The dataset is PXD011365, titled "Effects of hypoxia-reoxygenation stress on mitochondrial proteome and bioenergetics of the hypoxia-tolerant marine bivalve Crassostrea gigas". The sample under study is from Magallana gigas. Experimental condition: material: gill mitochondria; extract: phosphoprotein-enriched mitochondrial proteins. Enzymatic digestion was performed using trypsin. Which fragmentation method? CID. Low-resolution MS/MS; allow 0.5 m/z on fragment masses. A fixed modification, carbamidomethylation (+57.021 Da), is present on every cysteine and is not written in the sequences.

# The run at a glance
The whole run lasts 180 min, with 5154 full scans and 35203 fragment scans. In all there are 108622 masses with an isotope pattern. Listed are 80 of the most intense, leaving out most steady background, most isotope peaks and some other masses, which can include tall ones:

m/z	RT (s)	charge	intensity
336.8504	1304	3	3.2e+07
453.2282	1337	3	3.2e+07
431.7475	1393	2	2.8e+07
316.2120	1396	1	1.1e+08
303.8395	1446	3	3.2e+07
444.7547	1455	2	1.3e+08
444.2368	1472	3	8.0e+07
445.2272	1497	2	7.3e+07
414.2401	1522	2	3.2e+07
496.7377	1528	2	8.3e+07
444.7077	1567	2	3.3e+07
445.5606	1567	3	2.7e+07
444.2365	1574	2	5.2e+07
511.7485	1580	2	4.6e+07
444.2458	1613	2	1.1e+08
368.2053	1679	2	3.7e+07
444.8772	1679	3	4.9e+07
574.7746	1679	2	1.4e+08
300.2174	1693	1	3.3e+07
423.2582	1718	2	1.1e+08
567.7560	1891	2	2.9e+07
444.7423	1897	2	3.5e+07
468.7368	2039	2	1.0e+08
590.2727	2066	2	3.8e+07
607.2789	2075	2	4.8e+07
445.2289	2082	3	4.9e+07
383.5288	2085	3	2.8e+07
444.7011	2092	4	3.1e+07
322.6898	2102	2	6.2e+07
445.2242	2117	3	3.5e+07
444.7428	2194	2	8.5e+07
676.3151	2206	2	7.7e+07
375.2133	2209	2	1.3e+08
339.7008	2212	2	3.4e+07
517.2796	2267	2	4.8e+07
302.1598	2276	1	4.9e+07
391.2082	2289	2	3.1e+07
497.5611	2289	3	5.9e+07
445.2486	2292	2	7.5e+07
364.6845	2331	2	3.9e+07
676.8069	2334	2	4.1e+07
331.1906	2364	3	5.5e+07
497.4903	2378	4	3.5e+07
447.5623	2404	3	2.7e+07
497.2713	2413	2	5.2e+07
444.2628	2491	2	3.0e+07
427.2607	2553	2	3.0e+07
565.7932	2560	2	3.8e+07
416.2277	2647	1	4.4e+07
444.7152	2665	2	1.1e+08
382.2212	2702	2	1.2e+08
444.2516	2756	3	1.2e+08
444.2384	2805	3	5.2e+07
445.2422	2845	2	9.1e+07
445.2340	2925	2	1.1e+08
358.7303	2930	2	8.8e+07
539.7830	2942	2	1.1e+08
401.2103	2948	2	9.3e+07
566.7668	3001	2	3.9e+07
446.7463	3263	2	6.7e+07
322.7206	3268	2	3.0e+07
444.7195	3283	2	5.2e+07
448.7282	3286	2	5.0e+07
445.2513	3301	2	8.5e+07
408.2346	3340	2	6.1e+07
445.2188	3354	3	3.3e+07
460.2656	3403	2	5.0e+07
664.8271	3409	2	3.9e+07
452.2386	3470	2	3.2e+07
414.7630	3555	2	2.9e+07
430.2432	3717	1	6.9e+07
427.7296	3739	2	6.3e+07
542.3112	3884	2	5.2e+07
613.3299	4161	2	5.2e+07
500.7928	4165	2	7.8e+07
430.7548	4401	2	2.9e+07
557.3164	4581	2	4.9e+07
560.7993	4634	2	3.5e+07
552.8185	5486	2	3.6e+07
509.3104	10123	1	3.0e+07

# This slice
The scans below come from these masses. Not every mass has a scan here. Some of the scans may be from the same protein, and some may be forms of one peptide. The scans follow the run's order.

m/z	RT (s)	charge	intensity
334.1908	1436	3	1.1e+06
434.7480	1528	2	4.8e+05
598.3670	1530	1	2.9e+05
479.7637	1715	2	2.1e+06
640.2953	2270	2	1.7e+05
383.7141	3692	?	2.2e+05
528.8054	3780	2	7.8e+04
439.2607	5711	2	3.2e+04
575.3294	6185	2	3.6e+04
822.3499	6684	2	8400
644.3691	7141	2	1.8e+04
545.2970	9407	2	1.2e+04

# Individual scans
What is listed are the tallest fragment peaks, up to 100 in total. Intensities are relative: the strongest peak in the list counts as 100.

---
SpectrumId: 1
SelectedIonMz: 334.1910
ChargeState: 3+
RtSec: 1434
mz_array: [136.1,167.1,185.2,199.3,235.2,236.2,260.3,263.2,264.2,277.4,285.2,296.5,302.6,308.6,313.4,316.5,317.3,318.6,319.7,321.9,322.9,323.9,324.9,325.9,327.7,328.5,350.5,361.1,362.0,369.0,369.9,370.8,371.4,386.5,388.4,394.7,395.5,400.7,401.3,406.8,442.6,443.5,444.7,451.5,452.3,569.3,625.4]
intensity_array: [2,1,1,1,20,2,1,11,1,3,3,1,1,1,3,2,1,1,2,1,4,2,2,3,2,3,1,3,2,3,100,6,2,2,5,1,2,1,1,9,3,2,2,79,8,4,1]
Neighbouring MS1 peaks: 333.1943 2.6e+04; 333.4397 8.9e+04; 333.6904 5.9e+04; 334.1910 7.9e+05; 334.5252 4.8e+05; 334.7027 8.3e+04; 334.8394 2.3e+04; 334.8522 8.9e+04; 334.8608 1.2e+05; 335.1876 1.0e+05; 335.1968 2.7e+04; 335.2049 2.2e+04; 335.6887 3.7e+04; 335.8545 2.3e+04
Assignment: VYLNNHLK - firm
Protein: Transmembrane 9 superfamily member (A0A8W8J331, Magallana gigas)
Peak assignments: imm Y = 136.1, a(2) = 235.2, b(2) = 263.2, y(5)²⁺ = 313.4, y(6)²⁺ = 369.9, y(7)²⁺ = 451.5

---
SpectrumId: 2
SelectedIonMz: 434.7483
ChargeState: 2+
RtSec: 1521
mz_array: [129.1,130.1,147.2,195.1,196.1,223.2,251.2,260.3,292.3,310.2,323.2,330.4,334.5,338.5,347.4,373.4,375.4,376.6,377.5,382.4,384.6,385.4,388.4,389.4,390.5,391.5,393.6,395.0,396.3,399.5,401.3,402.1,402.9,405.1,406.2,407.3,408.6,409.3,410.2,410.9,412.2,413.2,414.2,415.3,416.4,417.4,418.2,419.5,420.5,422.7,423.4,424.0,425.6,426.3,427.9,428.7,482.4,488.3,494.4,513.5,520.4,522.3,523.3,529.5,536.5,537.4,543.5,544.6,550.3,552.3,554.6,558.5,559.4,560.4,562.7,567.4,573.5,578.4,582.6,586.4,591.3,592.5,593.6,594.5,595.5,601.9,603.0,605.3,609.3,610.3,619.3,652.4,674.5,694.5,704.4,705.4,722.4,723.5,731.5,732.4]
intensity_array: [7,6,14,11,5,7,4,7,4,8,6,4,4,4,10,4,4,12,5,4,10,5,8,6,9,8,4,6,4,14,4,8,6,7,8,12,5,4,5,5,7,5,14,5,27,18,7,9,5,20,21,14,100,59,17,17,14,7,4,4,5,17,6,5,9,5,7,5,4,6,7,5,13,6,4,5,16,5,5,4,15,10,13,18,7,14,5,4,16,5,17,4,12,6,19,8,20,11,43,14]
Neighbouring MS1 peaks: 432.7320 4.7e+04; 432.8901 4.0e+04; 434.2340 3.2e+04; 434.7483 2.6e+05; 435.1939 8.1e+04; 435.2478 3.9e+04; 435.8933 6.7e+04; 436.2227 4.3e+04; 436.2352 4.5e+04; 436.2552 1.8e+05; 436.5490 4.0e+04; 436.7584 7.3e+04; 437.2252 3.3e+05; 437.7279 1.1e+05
Assignment: HGDIVSIK - firm
Protein: Mitochondrial inner membrane protease subunit 2 (CGI_10017216, K1QRP6, Magallana gigas)
Peak assignments: y(1)-H2O = 129.1, y(1) = 147.2, b(2) = 195.1, y(2) = 260.3, b(3) = 310.2, y(3) = 347.4, parent-H2O²⁺ = 425.6, b(5) = 522.3, b(5)+i = 523.3, y(5) = 559.4, y(5)+i = 560.4, b(6)-H2O = 591.3, b(6) = 609.3, b(6)+i = 610.3, y(6) = 674.5, b(7)-H2O = 704.4, b(7)-H2O+i = 705.4, b(7) = 722.4, b(7)+i = 723.5, y(7) = 731.5, y(7)+i = 732.4

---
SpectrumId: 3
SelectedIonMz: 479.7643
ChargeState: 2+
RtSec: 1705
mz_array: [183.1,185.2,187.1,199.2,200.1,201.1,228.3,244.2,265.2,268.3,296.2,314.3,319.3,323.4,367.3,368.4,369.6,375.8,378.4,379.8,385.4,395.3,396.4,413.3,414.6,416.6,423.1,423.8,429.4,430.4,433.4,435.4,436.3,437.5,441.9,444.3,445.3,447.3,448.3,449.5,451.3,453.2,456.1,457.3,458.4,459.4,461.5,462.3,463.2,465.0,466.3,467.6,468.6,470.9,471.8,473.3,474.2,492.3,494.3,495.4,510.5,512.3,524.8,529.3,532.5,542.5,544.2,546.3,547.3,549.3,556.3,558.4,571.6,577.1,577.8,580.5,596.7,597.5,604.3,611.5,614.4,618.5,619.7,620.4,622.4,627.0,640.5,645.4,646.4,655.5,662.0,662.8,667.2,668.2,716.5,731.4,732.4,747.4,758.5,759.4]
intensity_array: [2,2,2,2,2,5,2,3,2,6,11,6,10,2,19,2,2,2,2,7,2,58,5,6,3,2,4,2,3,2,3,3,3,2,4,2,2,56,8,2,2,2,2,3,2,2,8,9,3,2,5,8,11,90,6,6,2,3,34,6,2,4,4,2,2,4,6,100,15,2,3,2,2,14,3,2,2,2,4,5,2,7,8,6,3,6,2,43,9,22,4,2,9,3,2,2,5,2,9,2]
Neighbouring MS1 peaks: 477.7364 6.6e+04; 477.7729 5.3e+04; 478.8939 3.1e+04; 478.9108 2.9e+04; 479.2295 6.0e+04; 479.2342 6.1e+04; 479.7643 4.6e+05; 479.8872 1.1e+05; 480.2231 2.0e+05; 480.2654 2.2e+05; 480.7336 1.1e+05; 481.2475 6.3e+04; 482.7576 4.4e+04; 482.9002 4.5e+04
Assignment: EAIVVQDGK - firm
Protein: Amidohydrolase 3 domain-containing protein (A0A8W8J3Z7, Magallana gigas)
Peak assignments: b(2)-H2O = 183.1, b(2) = 201.1, b(3)-H2O = 296.2, y(3) = 319.3, b(4)-H2O = 395.3, b(4)-H2O+i = 396.4, b(4) = 413.3, y(4) = 447.3, y(4)+i = 448.3, parent-H2O²⁺ = 470.9, b(5)-H2O = 494.3, b(5)-H2O+i = 495.4, b(5) = 512.3, y(5) = 546.3, y(5)+i = 547.3, b(6)-H2O = 622.4, y(6) = 645.4, y(6)+i = 646.4, y(7) = 758.5, y(7)+i = 759.4

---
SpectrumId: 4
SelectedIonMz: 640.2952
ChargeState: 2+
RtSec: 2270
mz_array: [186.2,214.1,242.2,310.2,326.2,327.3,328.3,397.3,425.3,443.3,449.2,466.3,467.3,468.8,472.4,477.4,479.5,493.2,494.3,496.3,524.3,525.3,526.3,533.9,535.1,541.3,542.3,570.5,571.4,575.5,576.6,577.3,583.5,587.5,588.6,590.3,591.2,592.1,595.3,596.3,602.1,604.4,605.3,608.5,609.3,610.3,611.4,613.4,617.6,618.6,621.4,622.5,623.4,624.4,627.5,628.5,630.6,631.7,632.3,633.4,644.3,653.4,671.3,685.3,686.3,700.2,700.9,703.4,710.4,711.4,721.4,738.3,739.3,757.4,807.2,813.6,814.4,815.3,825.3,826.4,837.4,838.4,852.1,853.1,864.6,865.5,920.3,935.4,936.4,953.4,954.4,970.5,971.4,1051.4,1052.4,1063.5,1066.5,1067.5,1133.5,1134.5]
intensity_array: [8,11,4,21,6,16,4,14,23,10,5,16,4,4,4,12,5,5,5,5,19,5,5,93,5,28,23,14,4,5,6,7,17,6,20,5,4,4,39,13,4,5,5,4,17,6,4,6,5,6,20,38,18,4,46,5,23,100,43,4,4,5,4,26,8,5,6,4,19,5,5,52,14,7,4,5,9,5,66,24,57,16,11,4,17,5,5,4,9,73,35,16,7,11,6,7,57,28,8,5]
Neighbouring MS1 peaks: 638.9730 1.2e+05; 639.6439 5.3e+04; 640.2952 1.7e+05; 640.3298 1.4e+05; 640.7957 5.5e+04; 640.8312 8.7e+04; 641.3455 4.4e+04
Assignment: EVDVVECTSNK - firm
Protein: Glycine--tRNA ligase (CGI_10023418, K1QBV3, Magallana gigas)
Peak assignments: b(3)-H2O = 326.2, b(4)-H2O = 425.3, b(4) = 443.3, y(4) = 449.2, b(5)-H2O = 524.3, b(5)-H2O+i = 525.3, y(5) = 609.3, y(5)+i = 610.3, parent-H2O²⁺ = 631.7, b(6)-H2O = 653.4, b(6) = 671.3, y(6)-NH3 = 721.4, y(6) = 738.3, y(6)+i = 739.3, y(7) = 837.4, y(7)+i = 838.4, y(8) = 936.4, y(9) = 1051.4, y(9)+i = 1052.4, b(10) = 1133.5, b(10)+i = 1134.5

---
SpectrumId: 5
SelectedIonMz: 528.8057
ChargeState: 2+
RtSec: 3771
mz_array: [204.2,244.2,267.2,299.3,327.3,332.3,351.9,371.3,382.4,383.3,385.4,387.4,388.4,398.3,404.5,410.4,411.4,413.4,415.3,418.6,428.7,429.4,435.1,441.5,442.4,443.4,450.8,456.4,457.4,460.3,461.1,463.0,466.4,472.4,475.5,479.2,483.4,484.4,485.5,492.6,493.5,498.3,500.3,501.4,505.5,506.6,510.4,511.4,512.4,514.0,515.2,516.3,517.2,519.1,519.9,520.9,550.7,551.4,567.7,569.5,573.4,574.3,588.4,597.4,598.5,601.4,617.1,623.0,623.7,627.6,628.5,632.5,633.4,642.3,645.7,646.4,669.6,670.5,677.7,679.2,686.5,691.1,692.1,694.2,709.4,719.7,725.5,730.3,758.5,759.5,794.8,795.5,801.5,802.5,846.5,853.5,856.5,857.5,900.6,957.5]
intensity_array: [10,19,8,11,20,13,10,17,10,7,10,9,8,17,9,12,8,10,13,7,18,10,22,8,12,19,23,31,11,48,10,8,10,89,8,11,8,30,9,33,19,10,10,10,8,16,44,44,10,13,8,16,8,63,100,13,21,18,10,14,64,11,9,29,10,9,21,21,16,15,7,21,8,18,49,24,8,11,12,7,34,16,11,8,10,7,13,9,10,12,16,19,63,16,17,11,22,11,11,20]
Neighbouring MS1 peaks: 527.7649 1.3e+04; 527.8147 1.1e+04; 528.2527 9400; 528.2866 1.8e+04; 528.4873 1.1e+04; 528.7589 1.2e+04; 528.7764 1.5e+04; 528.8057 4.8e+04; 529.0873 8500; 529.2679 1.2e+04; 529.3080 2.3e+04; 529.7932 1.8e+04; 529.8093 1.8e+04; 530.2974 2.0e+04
Assignment: VGVDLIQQGK - firm
Protein: Eukaryotic translation initiation factor 3 subunit F (CGI_10023726, K1QTW6, Magallana gigas)
Peak assignments: y(2) = 204.2, y(3) = 332.3, b(4) = 371.3, y(4) = 460.3, b(5) = 484.4, b(5)+i = 485.5, parent-H2O²⁺ = 519.9, y(5) = 573.4, y(5)+i = 574.3, b(6) = 597.4, b(6)+i = 598.5, y(6) = 686.5, b(7) = 725.5, y(7) = 801.5, y(7)+i = 802.5, b(8) = 853.5, y(8) = 900.6, y(9) = 957.5

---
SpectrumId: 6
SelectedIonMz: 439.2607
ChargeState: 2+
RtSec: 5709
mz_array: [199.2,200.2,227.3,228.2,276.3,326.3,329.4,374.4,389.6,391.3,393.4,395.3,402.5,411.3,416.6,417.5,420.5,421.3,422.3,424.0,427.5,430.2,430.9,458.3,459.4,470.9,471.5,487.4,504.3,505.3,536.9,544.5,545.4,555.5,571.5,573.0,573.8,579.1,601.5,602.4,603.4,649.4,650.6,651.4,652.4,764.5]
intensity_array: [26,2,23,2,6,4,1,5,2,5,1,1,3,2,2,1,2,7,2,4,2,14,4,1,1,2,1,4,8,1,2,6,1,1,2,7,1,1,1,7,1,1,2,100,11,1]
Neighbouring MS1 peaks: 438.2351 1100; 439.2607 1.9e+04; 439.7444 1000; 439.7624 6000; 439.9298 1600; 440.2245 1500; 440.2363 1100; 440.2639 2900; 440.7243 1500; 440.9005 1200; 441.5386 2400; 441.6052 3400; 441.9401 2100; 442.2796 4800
Assignment: LIFLDTR - fair; alternatively ILFDLTR - speculative
The evidence is split between these peptides.
Protein: EF-hand domain-containing protein (A0A8W8NQC0, Magallana gigas), if the peptide is right
Peak assignments (top candidate): a(2) = 199.2, b(2) = 227.3, y(2) = 276.3, y(5)²⁺ = 326.3, y(3) = 391.3, parent-H2O²⁺ = 430.2, y(4) = 504.3, y(4)+i = 505.3, b(5) = 602.4, b(5)+i = 603.4, y(5) = 651.4, y(5)+i = 652.4

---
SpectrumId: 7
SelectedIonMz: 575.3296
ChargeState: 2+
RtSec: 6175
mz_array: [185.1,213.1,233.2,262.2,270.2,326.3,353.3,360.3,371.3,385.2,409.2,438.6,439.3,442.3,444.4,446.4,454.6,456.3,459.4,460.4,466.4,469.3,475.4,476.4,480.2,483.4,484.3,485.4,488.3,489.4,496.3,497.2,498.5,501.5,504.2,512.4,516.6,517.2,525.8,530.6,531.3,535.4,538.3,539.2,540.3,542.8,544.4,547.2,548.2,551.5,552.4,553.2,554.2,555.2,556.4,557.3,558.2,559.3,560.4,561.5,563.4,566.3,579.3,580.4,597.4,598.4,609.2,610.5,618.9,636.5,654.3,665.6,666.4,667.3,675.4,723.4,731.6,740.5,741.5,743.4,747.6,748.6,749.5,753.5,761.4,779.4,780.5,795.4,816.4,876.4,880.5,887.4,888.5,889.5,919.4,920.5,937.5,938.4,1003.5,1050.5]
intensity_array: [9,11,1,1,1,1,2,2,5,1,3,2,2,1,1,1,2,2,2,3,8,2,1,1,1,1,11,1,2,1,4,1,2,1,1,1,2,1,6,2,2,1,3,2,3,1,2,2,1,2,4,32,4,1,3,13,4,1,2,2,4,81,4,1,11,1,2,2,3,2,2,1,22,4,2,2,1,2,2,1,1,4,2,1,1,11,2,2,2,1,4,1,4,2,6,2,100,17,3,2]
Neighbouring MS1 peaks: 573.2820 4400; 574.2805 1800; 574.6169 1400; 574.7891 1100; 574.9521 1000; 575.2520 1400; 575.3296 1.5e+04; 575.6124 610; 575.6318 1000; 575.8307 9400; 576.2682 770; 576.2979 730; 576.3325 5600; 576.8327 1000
Assignment: VIGTLLGSFDK - firm
Protein: Eukaryotic translation initiation factor 3 subunit F (CGI_10023726, K1QTW6, Magallana gigas)
Peak assignments: a(2) = 185.1, b(2) = 213.1, b(4)-H2O = 353.3, b(4) = 371.3, y(3) = 409.2, a(5) = 456.3, b(5)-H2O = 466.4, y(9)²⁺ = 469.3, b(5) = 484.3, b(5)+i = 485.4, y(4) = 496.3, y(4)+i = 497.2, y(10)²⁺ = 525.8, y(5) = 553.2, y(5)+i = 554.2, parent-H2O²⁺ = 566.3, b(6)-H2O = 579.3, b(6)-H2O+i = 580.4, b(6) = 597.4, b(6)+i = 598.4, b(7) = 654.3, y(6) = 666.4, y(6)+i = 667.3, b(8)-H2O = 723.4, y(7) = 779.4, y(7)+i = 780.5, y(8) = 880.5, b(9) = 888.5, b(9)+i = 889.5, y(9)-H2O = 919.4, y(9) = 937.5, y(9)+i = 938.4, b(10) = 1003.5, y(10) = 1050.5

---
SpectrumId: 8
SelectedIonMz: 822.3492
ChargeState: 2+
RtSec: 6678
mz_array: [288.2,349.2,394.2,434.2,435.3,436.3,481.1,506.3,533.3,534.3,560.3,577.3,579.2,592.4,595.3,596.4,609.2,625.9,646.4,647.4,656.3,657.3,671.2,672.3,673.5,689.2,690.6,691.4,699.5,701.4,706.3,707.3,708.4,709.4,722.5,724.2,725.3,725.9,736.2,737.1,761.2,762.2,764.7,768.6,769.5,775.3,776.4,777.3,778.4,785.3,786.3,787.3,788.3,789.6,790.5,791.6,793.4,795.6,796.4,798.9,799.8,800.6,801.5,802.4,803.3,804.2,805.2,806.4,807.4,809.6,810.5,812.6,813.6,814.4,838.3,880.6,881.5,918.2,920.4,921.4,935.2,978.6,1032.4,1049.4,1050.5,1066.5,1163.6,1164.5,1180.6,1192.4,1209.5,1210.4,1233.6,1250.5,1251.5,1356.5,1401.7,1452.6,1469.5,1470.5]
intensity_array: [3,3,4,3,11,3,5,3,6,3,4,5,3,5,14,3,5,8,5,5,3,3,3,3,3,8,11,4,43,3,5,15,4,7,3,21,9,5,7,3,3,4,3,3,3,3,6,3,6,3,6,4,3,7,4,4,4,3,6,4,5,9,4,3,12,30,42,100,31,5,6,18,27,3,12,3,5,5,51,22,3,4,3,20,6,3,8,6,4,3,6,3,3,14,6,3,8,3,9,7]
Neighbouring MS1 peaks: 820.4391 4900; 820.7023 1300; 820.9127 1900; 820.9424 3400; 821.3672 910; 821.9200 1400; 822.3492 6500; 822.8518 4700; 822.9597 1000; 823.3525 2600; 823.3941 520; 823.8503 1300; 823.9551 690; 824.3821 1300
Assignment: DMFSNENPNCFLR - firm
Protein: Amidohydrolase 3 domain-containing protein (A0A8W8J3Z7, Magallana gigas)
Peak assignments: y(2) = 288.2, b(3) = 394.2, y(3) = 435.3, y(3)+i = 436.3, b(4) = 481.1, y(4) or b(5) = 595.3, y(11)-H2O²⁺ = 690.6, y(11)²⁺ = 699.5, b(6)-H2O = 706.3, b(6)-NH3 = 707.3, b(6)-NH3+i = 708.4, y(5) = 709.4, b(6) = 724.2, b(6)+i = 725.3, y(6) = 806.4, y(6)+i = 807.4, parent-H2O²⁺ = 813.6, b(7) = 838.3, b(8)-NH3 = 918.2, y(7) = 920.4, y(7)+i = 921.4, b(9) or y(8) = 1049.4, y(9) = 1163.6, y(9)+i = 1164.5, b(10)-NH3 = 1192.4, b(10) = 1209.5, b(10)+i = 1210.4, y(10)-NH3 = 1233.6, y(10) = 1250.5, y(10)+i = 1251.5, b(11) = 1356.5, b(12)-NH3 = 1452.6, b(12) = 1469.5, b(12)+i = 1470.5

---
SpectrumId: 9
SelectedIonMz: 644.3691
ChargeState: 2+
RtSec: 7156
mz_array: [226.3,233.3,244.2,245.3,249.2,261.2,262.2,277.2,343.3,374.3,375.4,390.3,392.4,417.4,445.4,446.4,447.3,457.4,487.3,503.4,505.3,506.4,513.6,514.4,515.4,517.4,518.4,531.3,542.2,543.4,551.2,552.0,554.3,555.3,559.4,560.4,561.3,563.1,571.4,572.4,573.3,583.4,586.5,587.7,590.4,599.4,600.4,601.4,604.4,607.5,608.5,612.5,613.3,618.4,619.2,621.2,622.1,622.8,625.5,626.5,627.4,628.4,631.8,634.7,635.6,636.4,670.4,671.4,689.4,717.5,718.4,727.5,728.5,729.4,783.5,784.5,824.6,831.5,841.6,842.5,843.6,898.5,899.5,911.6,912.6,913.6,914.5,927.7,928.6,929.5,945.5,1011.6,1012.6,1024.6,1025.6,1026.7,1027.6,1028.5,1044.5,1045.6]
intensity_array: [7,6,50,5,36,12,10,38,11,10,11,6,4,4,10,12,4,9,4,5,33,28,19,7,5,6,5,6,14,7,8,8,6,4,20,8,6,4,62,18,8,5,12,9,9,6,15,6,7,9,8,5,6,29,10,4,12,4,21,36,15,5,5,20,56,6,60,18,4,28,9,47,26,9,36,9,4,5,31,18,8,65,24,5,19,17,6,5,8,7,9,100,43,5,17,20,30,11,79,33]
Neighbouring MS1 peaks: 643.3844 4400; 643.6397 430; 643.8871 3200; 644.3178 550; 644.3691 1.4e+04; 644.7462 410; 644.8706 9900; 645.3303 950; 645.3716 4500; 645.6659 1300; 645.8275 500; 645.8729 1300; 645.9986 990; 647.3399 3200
Assignment: YLLDLVNNVPK - firm
Protein: Eukaryotic translation initiation factor 3 subunit F (CGI_10023726, K1QTW6, Magallana gigas)
Peak assignments: y(2)-H2O = 226.3, y(2) = 244.2, a(2) = 249.2, b(2) = 277.2, y(3) = 343.3, b(3) = 390.3, y(7)²⁺ = 392.4, y(4) = 457.4, b(4)-H2O = 487.3, b(4) = 505.3, y(5)-NH3 = 554.3, y(5) = 571.4, y(5)+i = 572.4, a(5) = 590.4, b(5)-H2O = 600.4, b(5)-H2O+i = 601.4, b(5) = 618.4, b(5)+i = 619.2, parent-H2O²⁺ = 635.6, y(6) = 670.4, y(6)+i = 671.4, a(6) = 689.4, b(6) = 717.5, b(6)+i = 718.4, y(7) = 783.5, y(7)+i = 784.5, b(7) = 831.5, y(8) = 898.5, y(8)+i = 899.5, b(8)-NH3 = 928.6, b(8) = 945.5, y(9) = 1011.6, y(9)+i = 1012.6, b(9)-H2O = 1026.7, b(9)-NH3 = 1027.6, b(9)-NH3+i = 1028.5, b(9) = 1044.5, b(9)+i = 1045.6

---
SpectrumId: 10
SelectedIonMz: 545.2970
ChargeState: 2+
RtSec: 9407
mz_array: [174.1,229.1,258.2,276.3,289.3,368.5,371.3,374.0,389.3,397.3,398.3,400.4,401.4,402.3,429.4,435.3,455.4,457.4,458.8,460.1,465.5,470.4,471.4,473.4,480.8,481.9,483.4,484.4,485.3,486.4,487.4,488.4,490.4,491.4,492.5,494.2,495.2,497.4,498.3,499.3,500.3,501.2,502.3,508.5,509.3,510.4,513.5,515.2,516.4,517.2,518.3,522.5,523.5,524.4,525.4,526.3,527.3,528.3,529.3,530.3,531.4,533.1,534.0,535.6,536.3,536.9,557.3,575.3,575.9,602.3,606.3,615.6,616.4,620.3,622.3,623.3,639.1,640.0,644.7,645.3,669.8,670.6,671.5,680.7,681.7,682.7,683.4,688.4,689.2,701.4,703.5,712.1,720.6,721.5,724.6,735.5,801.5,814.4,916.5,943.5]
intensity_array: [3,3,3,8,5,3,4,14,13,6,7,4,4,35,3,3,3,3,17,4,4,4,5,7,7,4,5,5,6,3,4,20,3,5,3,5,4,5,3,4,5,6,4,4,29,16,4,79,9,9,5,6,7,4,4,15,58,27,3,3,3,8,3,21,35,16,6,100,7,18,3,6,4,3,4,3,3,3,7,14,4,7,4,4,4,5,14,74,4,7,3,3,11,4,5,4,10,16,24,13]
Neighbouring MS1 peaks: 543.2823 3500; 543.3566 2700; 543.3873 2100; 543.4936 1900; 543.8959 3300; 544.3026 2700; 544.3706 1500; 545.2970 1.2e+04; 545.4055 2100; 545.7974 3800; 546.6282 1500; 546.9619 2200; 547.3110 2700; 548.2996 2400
Assignment: (+42.01)-MDLLSVLEK - firm
Protein: Importin subunit beta-1 (CGI_10019491, K1R2V1, Magallana gigas)
Peak assignments: b(1) = 174.1, a(3) = 374.0, y(3) = 389.3, b(3) = 402.3, y(8)²⁺ = 458.8, y(4) = 488.4, b(4) = 515.2, b(4)+i = 516.4, parent-H2O²⁺ = 536.3, y(5)-H2O = 557.3, y(5) = 575.3, b(5) = 602.3, b(6)-H2O = 683.4, y(6) = 688.4, b(6) = 701.4, y(7) = 801.5, b(7) = 814.4, y(8) = 916.5, b(8) = 943.5

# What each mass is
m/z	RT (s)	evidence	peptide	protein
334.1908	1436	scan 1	VYLNNHLK	Transmembrane 9 superfamily member (A0A8W8J331)
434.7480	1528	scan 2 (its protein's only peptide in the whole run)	HGDIVSIK	Mitochondrial inner membrane protease subunit 2 (K1QRP6) (rests on one peptide)
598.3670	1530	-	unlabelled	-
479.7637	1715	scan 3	EAIVVQDGK	Amidohydrolase 3 domain-containing protein (A0A8W8J3Z7)
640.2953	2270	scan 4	EVDVVECTSNK	Glycine--tRNA ligase (K1QBV3)
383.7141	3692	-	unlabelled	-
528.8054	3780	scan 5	VGVDLIQQGK	Eukaryotic translation initiation factor 3 subunit F (K1QTW6)
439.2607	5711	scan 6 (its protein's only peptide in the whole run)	LIFLDTR (uncertain)	EF-hand domain-containing protein (A0A8W8NQC0), if the peptide is right (rests on one peptide)
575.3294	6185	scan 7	VIGTLLGSFDK	Eukaryotic translation initiation factor 3 subunit F (K1QTW6)
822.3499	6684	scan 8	DMFSNENPNCFLR	Amidohydrolase 3 domain-containing protein (A0A8W8J3Z7)
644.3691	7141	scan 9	YLLDLVNNVPK	Eukaryotic translation initiation factor 3 subunit F (K1QTW6)
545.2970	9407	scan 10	(+42.01)-MDLLSVLEK	Importin subunit beta-1 (K1R2V1)

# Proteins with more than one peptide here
- Scans 3 and 8: 2 peptides of Amidohydrolase 3 domain-containing protein (A0A8W8J3Z7, Magallana gigas). These scans cover residues 32-40 and 290-302 of its 586 residues.
- Scans 5, 7 and 9: 3 peptides of Eukaryotic translation initiation factor 3 subunit F (CGI_10023726, K1QTW6, Magallana gigas). These scans cover residues 31-41, 162-171 and 224-234 of its 276 residues.